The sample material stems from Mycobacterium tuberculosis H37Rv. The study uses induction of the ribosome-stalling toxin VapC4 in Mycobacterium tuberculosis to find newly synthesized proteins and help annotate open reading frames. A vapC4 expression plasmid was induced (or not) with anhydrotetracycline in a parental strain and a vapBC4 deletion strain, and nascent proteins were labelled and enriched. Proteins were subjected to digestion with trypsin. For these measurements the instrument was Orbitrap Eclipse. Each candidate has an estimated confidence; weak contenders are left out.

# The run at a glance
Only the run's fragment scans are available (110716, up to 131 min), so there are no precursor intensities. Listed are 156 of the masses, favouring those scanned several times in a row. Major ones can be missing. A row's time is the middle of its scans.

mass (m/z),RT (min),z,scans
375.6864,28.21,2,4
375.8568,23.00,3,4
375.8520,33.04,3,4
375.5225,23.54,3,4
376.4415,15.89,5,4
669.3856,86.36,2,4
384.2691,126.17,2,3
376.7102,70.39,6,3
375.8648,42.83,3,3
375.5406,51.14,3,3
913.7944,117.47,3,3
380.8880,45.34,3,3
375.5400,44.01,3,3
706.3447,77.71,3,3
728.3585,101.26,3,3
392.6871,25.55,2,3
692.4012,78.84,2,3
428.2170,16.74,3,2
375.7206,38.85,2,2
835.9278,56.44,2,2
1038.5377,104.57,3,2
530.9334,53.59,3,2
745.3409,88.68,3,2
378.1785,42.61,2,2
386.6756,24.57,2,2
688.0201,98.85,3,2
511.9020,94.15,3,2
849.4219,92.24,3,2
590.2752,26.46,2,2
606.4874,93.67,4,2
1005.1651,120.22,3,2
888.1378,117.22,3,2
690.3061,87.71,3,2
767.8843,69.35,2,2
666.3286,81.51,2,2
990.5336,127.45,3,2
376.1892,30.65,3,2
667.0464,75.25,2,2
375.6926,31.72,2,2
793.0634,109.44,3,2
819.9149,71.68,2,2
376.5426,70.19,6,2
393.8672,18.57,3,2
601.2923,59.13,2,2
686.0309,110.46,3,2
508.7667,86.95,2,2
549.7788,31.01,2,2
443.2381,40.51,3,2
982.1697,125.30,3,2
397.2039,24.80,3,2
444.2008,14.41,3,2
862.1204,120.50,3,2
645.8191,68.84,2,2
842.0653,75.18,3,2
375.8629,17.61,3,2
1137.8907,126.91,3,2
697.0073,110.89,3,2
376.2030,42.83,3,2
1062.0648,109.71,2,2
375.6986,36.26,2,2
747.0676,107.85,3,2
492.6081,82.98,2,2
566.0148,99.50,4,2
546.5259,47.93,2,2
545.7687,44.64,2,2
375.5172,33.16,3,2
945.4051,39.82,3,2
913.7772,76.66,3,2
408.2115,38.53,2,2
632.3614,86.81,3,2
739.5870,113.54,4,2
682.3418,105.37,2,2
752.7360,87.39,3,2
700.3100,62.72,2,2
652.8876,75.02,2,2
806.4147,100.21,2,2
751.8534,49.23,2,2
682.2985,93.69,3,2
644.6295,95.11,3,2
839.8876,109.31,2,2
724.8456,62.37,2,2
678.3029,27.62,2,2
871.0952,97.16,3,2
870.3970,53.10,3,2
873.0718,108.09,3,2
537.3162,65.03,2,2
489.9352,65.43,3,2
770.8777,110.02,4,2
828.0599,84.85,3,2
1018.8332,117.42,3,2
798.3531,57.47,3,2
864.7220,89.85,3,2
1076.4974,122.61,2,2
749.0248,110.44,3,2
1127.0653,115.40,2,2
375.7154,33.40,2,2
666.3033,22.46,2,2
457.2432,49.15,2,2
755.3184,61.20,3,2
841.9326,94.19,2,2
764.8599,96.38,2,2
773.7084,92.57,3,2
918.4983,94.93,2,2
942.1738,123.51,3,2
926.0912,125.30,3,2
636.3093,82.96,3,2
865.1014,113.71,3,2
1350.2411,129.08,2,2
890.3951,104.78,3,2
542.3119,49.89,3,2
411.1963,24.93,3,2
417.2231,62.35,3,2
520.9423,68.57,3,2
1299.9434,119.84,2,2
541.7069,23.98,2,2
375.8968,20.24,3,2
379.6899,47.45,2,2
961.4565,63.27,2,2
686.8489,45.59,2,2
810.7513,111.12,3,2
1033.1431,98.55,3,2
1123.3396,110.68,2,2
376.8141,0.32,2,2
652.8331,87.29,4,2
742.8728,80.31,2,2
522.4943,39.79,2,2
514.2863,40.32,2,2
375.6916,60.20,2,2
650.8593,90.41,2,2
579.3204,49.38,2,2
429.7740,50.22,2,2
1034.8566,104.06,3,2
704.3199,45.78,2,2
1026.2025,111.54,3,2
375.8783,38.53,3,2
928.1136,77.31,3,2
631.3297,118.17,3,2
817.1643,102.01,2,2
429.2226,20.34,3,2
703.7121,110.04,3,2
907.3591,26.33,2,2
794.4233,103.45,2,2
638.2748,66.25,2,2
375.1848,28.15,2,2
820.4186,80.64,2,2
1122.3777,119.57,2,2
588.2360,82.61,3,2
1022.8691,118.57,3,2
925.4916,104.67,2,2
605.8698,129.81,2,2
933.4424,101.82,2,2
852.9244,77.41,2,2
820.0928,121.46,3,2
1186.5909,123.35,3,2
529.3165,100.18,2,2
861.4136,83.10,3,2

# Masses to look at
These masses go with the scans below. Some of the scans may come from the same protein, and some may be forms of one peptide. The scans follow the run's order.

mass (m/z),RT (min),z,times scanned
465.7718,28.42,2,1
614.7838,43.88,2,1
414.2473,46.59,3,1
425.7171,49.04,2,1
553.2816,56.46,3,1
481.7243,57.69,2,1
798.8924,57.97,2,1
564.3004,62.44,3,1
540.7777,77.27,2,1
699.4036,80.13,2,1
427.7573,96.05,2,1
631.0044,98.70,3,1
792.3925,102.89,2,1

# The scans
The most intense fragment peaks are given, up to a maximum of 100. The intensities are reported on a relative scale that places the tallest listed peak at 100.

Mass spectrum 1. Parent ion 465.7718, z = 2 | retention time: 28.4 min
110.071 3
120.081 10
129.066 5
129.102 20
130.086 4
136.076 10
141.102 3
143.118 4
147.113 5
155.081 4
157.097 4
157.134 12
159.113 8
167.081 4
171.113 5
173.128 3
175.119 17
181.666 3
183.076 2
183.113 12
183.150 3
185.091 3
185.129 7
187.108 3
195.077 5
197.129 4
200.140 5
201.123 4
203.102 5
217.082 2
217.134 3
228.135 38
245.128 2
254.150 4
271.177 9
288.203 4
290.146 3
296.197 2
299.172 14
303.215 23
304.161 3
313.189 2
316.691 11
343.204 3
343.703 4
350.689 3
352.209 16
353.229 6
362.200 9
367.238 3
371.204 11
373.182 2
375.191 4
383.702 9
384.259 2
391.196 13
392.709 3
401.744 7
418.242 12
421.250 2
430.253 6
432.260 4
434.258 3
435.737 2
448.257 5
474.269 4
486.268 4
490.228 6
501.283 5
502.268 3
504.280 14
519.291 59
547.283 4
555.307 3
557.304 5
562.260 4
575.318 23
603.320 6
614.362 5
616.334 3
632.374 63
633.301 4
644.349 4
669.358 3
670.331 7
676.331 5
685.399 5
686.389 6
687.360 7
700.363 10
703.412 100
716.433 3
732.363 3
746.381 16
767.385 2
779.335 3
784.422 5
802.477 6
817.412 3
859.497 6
Best candidate: AGVALTDRK
Chance of being right: 0.99
Source protein: Dihydrolipoyl dehydrogenase (lpdC, P9WHH9)
Peak labels:
703.412 y6
632.374 y5
519.291 y4
228.135 b3
303.215 y2
129.102 y1-H2O
352.209 y6 2+
299.172 b4
157.134 AL-CO internal
418.242 y3
316.691 y5 2+
271.177 a4
401.744 y7 2+
185.129 AL internal
430.253 y8 2+
686.389 y6-NH3
802.477 y7
859.497 y8
200.140 a3
501.283 y4-H2O
129.066 b2
147.113 y1
685.399 y6-H2O
614.362 y5-H2O
171.113 VA internal
130.086 y1-NH3
486.268 LTDR internal
143.118 VA-CO internal
157.097 GV internal
343.204 y6-H2O 2+
502.268 y4-NH3
373.182 TDR internal
217.082 TD internal
421.250 y8-H2O 2+

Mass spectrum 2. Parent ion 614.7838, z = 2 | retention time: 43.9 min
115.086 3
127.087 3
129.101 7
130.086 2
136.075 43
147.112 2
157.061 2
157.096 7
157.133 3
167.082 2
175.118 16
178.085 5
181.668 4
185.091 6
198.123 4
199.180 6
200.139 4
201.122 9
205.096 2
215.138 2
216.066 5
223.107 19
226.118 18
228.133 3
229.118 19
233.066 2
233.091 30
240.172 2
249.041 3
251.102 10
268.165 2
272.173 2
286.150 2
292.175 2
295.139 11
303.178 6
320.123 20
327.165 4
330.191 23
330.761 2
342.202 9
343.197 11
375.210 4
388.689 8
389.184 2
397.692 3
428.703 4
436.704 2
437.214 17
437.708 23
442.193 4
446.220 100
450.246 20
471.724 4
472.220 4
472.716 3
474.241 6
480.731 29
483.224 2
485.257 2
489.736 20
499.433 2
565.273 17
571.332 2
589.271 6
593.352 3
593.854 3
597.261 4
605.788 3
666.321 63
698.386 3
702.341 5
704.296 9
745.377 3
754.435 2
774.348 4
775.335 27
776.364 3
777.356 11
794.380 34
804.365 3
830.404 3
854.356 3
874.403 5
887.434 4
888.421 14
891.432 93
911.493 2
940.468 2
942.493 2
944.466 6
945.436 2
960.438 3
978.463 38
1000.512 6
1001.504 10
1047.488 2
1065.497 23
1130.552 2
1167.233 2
Best candidate: YSSPQTDFQR
Chance of being right: 0.99
Source protein: DUF3073 domain-containing protein (Rv0810c, I6XWB9)
Peak labels:
446.220 y7 2+
891.432 y7
666.321 y5
136.075 imm. Y
978.463 y8
794.380 y6
233.091 b2-H2O
480.731 y8-H2O 2+
1065.497 y9
437.708 y7-NH3 2+
320.123 b3-H2O
450.246 y3
489.736 y8 2+
223.107 a2
226.118 PQ internal
565.273 y4
437.214 y7-H2O 2+
175.118 y1
777.356 y6-NH3
251.102 b2
388.689 y6-H2O 2+
157.096 SP-CO internal
185.091 SP internal
303.178 y2
874.403 y7-NH3
198.123 PQ-CO internal
327.165 PQT internal
442.193 PQTD internal
397.692 y6 2+
776.364 y6-H2O
1047.488 y9-H2O
389.184 y6-NH3 2+
167.082 SP-H2O internal
286.150 y2-NH3

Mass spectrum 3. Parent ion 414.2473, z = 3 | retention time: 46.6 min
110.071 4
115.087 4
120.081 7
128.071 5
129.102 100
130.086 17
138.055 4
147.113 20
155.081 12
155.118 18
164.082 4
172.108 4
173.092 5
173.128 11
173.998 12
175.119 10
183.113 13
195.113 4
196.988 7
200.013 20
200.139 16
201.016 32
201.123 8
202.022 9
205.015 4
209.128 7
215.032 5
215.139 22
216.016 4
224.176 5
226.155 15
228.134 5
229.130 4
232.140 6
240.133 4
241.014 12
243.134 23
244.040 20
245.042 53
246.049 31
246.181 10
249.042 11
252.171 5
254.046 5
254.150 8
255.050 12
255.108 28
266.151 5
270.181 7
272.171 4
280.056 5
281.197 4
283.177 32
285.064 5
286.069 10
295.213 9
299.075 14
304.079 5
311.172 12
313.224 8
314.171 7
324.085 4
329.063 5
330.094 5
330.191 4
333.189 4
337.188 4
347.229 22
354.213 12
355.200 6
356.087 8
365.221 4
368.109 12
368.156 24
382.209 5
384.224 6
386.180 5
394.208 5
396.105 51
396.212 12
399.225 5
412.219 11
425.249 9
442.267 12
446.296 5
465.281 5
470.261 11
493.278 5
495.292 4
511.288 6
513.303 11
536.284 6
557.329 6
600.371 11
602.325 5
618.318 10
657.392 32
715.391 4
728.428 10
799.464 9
Best candidate: AKLEAAGAT[Dehydrated]VTVK
Chance of being right: 0.85
Source protein: Large ribosomal subunit protein bL12 (rplL, P9WHE3)
Peak labels:
129.102 y1-H2O
657.392 y7
215.139 y4-NH3 2+
347.229 y3
147.113 y1
130.086 y1-NH3
200.139 b2
183.113 b2-NH3
442.267 b4
311.172 GAT[Dehydrated]V internal
513.303 b5
600.371 y6
728.428 y8
246.181 y2
799.464 y9
295.213 b3-H2O
313.224 b3
254.150 AT[Dehydrated]V internal
314.171 LEA internal
355.200 AT[Dehydrated]VT internal
446.296 y4
495.292 b5-H2O

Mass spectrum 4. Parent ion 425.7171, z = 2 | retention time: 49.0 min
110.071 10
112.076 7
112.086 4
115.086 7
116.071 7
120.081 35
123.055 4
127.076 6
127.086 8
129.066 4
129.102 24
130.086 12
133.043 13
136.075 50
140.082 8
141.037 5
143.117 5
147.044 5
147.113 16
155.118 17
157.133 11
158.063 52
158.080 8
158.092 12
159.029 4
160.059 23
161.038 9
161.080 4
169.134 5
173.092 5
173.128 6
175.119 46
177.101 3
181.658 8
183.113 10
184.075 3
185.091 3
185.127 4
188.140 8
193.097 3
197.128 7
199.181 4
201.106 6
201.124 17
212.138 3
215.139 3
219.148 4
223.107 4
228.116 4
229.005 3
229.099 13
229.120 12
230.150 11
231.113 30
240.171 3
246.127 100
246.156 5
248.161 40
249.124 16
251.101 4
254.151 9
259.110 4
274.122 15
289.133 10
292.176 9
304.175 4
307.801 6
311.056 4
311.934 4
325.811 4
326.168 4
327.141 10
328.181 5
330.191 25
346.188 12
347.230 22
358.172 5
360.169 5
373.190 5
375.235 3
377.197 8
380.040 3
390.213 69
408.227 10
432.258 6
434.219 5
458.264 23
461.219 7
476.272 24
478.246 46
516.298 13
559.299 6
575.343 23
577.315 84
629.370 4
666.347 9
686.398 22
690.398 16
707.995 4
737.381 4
Best candidate: C[Carbamidomethyl]LVTAMR
Chance of being right: 0.99
Source protein: Adenosine deaminase (add, P63907)
Peak labels:
246.127 a2
577.315 y5
478.246 y4
175.119 y1
231.113 y4-NH3 2+
690.398 y6
274.122 b2
133.043 a1
158.092 y1-NH3
289.133 y2-NH3
377.197 y3
461.219 y4-NH3
559.299 y5-H2O
360.169 y3-NH3
373.190 b3
112.086 imm. R-NH3

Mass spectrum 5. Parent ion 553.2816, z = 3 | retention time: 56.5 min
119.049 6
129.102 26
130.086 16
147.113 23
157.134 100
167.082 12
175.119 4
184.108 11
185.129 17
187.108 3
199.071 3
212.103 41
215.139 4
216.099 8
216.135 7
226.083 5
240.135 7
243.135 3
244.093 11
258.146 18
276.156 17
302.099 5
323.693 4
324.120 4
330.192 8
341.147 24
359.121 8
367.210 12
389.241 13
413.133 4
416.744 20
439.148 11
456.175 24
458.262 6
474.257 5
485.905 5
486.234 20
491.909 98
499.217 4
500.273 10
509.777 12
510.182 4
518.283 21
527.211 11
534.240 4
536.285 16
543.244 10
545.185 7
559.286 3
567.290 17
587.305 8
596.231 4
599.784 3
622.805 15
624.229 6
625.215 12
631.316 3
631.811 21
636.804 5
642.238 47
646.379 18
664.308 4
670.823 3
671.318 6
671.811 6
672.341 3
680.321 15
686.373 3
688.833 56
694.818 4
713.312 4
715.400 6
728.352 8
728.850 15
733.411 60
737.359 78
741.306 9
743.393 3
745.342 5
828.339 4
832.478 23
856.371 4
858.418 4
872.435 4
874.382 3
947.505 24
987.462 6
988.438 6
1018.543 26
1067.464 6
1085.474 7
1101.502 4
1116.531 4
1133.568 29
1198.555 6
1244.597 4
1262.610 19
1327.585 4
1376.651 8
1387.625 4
Best candidate: ALPNEDADVSKEIEK
Chance of being right: 0.99
Source protein: Dihydrolipoyl dehydrogenase (lpdC, P9WHH9)
Peak labels:
157.134 a2
491.909 y13 3+
737.359 y13 2+
733.411 y6
688.833 y12 2+
642.238 PNEDAD internal
212.103 PN internal
1133.568 y10
1018.543 y9
129.102 y1-H2O
947.505 y8
456.175 PNED internal
341.147 PNE internal
832.478 y7
147.113 y1
518.283 y4
631.811 y11 2+
416.744 y7 2+
1262.610 y11
258.146 y2-H2O
646.379 y5
276.156 y2
185.129 b2
567.290 y10 2+
130.086 y1-NH3
680.321 y12-NH3 2+
622.805 y11-H2O 2+
728.850 y13-NH3 2+
389.241 y3
509.777 y9 2+
367.210 y6 2+
244.093 NE internal
527.211 PNEDA internal
184.108 PN-CO internal
500.273 y4-H2O
728.352 y13-H2O 2+
216.099 NE-CO internal
1376.651 y12
359.121 NED internal
216.135 SK internal
715.400 y6-H2O
458.262 SKEI internal
474.257 y8 2+
226.083 NE-H2O internal
302.099 DAD internal
215.139 EI-CO internal
1244.597 y11-H2O
323.693 y5 2+
187.108 VS internal
243.135 EI internal

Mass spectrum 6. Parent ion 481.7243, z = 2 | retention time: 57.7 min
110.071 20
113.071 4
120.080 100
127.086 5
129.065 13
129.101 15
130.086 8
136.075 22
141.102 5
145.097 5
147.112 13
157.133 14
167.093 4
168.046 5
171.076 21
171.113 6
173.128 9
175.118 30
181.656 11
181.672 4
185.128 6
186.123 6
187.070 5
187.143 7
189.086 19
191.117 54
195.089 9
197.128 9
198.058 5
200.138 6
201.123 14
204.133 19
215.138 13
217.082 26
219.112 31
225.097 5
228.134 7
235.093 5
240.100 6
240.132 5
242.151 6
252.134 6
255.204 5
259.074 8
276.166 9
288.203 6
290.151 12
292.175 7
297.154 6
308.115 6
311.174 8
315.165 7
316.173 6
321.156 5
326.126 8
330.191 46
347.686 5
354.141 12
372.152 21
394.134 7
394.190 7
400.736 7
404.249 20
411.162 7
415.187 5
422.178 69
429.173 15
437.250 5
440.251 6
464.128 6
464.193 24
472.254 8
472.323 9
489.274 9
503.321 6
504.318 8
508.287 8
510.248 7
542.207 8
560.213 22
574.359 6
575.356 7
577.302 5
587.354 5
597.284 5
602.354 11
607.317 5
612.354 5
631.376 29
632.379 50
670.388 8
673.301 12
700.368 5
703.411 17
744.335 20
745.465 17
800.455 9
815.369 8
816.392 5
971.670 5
Best candidate: FAALMGHSE
Chance of being right: 0.99
Source protein: Adenosine deaminase (add, P63907)
Peak labels:
120.080 imm. F
191.117 a2
219.112 b2
217.082 y2-H2O
560.213 y5
372.152 y3
744.335 y7
110.071 imm. H
429.173 y4
673.301 y6
354.141 y3-H2O
290.151 b3
815.369 y8
326.126 MGH internal
542.207 y5-H2O
411.162 y4-H2O
235.093 y2
Probably co-isolated: TDIGAVSLGK, 2+, precursor 480.77. Ions: y1 147.112, y2 204.133, y4 404.249, y5 503.321, y6 574.359, y7 631.376

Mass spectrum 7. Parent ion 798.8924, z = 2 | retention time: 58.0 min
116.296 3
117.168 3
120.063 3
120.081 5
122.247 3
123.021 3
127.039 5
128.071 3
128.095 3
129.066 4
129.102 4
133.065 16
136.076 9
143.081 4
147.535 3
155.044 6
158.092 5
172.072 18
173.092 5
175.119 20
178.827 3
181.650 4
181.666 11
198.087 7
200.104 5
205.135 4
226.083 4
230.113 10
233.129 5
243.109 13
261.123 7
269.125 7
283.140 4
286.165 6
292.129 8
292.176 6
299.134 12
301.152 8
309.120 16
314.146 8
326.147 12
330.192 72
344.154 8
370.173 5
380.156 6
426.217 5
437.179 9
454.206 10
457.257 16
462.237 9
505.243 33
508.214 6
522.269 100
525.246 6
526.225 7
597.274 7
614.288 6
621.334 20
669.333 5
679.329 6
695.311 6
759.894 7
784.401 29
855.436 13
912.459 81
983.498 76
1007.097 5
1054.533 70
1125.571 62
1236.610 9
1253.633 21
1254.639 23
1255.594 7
Best candidate: GNATQAAAGAYVPYSR
Chance of being right: 0.99
Source protein: Cytidine deaminase (cdd, P9WPH3)
Peak labels:
522.269 y4
912.459 y8
983.498 y9
1054.533 y10
1125.571 y11
505.243 y4-NH3
784.401 y6
1254.639 y12 13C
1253.633 y12
621.334 y5
175.119 y1
172.072 b2
855.436 y7
243.109 b3
326.147 b4-H2O
454.206 b5-H2O
230.113 TQ internal
136.076 imm. Y
1236.610 y12-NH3
301.152 ATQ internal
292.129 GAY internal
344.154 b4
526.225 b6-NH3
261.123 PY internal
155.044 b2-NH3
614.288 b7
525.246 b6-H2O
158.092 y1-NH3
200.104 QA internal
173.092 AT internal
669.333 y13-NH3 2+
233.129 PY-CO internal
283.140 ATQ-H2O internal
143.081 AA internal
226.083 b3-NH3
129.066 AG internal

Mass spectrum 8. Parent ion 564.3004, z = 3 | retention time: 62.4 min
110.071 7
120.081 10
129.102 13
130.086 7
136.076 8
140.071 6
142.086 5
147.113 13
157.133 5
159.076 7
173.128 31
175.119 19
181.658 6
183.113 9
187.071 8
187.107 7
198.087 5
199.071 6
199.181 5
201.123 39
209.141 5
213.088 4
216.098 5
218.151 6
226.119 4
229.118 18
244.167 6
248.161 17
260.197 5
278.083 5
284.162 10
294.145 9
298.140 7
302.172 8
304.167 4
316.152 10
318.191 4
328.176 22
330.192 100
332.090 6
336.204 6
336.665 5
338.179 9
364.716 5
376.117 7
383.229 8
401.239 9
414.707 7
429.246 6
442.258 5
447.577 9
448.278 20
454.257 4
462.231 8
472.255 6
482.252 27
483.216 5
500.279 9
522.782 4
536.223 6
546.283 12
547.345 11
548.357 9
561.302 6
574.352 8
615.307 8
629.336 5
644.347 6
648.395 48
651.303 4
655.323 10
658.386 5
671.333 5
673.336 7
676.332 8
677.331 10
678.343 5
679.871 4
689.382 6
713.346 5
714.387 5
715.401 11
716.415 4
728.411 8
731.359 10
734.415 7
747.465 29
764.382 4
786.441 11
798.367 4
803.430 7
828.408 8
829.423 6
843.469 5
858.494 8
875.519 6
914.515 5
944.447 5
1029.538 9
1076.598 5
Best candidate: VESIADGGSQVTVTVTK
Chance of being right: 0.99
Source protein: Dihydrolipoyl dehydrogenase (lpdC, P9WHH9)
Peak labels:
648.395 y6
201.123 a2
747.465 y7
448.278 y4
229.118 b2
248.161 y2
129.102 y1-H2O
147.113 y1
547.345 y5
284.162 TVT-H2O internal
316.152 b3
401.239 VTVT internal
500.279 b5
615.307 b6
302.172 TVT internal
858.494 y8-NH3
130.086 y1-NH3
298.140 b3-H2O
875.519 y8
944.447 b10
1076.598 y11
679.871 y14-NH3 2+
798.367 b9-H2O

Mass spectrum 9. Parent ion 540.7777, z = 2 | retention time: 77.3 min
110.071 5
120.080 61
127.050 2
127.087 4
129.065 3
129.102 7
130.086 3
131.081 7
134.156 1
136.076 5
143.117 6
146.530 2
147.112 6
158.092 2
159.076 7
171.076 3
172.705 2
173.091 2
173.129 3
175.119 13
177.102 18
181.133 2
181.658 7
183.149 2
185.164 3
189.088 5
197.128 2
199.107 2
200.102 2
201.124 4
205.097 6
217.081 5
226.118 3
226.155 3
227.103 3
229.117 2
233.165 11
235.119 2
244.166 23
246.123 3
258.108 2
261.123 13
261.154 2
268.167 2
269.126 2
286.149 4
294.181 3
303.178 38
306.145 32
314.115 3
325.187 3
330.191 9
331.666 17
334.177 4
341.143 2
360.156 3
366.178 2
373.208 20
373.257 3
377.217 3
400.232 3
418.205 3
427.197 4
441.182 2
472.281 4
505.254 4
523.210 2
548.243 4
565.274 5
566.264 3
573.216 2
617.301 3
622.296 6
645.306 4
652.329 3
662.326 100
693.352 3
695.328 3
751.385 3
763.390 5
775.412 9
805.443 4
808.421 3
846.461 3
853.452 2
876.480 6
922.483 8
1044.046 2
Best candidate: SAFIPFDQR
Chance of being right: 0.99
Source protein: Adenosine deaminase (add, P63907)
Peak labels:
662.326 y5
120.080 imm. F
303.178 y2
306.145 b3
331.666 y5 2+
175.119 y1
775.412 y6
922.483 y7
131.081 a2
159.076 b2
565.274 y4
548.243 y4-NH3
645.306 y5-NH3
286.149 y2-NH3
418.205 y3
360.156 PFD internal
158.092 y1-NH3
Probably co-isolated: GFAGLYVPEK, 2+, precursor 540.79. Ions: y1 147.112, b2 205.097, y3 373.208, y4 472.281, y7 805.443, y8 876.480

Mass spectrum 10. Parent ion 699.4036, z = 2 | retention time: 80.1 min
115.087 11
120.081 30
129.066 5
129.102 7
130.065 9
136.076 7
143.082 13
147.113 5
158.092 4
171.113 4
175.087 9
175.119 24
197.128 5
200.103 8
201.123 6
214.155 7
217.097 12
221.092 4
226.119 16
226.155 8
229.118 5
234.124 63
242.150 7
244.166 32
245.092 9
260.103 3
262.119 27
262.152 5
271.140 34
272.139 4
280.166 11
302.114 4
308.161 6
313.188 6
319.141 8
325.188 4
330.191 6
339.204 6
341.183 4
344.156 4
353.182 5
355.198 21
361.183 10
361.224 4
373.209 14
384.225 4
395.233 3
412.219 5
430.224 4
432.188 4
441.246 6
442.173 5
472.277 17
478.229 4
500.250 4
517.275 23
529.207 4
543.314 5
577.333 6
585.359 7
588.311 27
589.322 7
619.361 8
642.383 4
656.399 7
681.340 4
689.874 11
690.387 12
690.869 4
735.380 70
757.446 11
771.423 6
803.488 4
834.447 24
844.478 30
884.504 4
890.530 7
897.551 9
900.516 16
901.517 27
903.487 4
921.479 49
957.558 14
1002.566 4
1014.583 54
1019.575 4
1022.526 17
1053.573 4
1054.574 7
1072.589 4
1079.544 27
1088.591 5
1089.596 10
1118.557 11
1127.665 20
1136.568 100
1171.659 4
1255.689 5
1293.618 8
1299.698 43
Best candidate: AAQLGLSTAIVEPK
Chance of being right: 0.99
Source protein: Dihydrolipoyl dehydrogenase (lpdC, P9WHH9)
Peak labels:
1014.583 y10
271.140 b3
244.166 y2
844.478 y8
355.198 y3-H2O
1127.665 y11
472.277 y4
957.558 y9
373.209 y3
143.082 b2
115.087 a2
757.446 y7
226.155 y2-H2O
619.361 y12-H2O 2+
656.399 y6
129.102 y1-H2O
585.359 y5
313.188 AQL internal
441.246 b5
147.113 y1
384.225 b4

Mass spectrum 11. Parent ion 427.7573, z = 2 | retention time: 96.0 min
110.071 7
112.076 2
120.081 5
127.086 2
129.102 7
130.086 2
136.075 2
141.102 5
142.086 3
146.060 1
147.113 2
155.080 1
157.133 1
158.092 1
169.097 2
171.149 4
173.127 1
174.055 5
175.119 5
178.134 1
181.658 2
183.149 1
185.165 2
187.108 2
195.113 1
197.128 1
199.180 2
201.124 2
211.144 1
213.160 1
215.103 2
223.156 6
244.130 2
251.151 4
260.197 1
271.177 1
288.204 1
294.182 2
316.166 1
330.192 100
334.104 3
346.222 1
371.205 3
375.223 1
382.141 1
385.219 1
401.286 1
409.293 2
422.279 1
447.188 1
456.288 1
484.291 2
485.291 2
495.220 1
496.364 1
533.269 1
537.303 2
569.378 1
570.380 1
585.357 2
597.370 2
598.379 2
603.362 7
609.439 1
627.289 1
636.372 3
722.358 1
Best candidate: no reliable match

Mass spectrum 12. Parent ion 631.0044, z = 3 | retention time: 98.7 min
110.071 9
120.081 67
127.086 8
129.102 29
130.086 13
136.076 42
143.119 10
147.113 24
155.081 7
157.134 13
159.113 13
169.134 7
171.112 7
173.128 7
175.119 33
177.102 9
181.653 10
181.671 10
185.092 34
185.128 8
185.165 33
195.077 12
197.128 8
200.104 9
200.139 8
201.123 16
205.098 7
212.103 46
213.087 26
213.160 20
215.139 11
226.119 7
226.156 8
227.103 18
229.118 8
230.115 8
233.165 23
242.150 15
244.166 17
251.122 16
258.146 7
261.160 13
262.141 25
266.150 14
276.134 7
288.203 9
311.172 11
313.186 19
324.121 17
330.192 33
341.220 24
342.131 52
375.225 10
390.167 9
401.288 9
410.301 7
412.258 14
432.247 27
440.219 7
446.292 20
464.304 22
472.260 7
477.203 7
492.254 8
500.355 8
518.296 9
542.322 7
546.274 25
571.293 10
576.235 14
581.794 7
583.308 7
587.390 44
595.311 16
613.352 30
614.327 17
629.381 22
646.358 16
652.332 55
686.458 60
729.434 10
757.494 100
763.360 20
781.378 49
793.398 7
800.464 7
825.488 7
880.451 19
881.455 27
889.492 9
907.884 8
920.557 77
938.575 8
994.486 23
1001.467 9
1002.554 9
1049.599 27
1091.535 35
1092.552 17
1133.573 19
Best candidate: VLQAIGFAPNVEGYGLDK
Chance of being right: 0.99
Source protein: Dihydrolipoyl dehydrogenase (lpdC, P9WHH9)
Peak labels:
120.081 imm. F
652.332 y6
781.378 y7
136.076 imm. Y
1091.535 y10
185.165 a2
129.102 y1-H2O
432.247 y4
262.141 y2
546.274 y10 2+
147.113 y1
341.220 b3
994.486 y9
763.360 y7-H2O
213.160 b2
313.186 LQA internal
880.451 y8
595.311 y5
242.150 AIG internal
412.258 b4
130.086 y1-NH3
311.172 PNV internal
729.434 b7
375.225 y3
800.464 b8
581.794 y11 2+
276.134 GFA internal

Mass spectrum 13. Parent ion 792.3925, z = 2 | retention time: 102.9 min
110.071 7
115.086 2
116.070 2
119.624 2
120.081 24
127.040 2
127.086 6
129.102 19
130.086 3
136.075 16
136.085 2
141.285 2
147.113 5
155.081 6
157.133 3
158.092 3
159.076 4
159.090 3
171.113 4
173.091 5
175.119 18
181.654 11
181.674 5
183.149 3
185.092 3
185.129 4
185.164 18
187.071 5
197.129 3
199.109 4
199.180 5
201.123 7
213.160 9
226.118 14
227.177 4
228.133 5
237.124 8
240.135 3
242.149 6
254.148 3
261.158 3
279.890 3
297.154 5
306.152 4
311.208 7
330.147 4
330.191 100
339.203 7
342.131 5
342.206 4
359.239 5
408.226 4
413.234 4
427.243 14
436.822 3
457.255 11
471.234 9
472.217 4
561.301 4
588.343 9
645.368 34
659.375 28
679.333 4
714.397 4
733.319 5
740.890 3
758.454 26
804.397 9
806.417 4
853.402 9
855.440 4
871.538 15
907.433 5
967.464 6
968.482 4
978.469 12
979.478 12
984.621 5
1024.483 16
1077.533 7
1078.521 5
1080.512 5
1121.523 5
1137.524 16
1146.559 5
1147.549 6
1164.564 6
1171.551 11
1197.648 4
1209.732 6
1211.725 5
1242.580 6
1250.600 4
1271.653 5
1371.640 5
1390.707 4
Best candidate: LVEAFGYGWSDLAR
Chance of being right: 0.90
Source protein: Adenosine deaminase (add, P63907)
Peak labels:
120.081 imm. F
175.119 y1
185.164 a2
1024.483 y9
136.075 imm. Y
1171.551 y10
804.397 y7
213.160 b2
1242.580 y11
967.464 y8
1371.640 y12
359.239 y3
342.206 b3
413.234 b4
561.301 y5
159.090 imm. W
158.092 y1-NH3
Probably co-isolated: GEQLVHDGAAVSPGALLIGGTVVGR, 3+, precursor 791.77. Ions: b2 187.071, y6 588.343, y7 645.368, y8 758.454, y9 871.538, b10 978.469, y10 984.621, b11 1077.533, b12 1164.564, y13 1209.732

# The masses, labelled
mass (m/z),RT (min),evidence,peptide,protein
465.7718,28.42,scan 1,AGVALTDRK,lpdC
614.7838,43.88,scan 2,YSSPQTDFQR,DUF3073 domain-containing protein (I6XWB9)
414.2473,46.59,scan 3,AKLEAAGAT[Dehydrated]VTVK,rplL
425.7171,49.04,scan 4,C[Carbamidomethyl]LVTAMR,add
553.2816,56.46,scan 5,ALPNEDADVSKEIEK,lpdC
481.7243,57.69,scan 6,FAALMGHSE,add
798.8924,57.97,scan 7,GNATQAAAGAYVPYSR,cdd
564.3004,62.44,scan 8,VESIADGGSQVTVTVTK,lpdC
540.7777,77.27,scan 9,SAFIPFDQR,add
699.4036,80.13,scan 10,AAQLGLSTAIVEPK,lpdC
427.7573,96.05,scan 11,unknown,-
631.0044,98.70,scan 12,VLQAIGFAPNVEGYGLDK,lpdC
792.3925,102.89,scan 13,LVEAFGYGWSDLAR,add

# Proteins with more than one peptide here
- Scans 1, 5, 8, 10 and 12: 5 peptides of Dihydrolipoyl dehydrogenase (lpdC, P9WHH9). These scans cover residues 22-35, 206-220, 235-251 and 263-289 of its 464 residues.
- Scans 4, 6, 9 and 13: 4 peptides of Adenosine deaminase (add, P63907). These scans cover residues 148-154, 316-329, 337-345 and 357-365 of its 365 residues.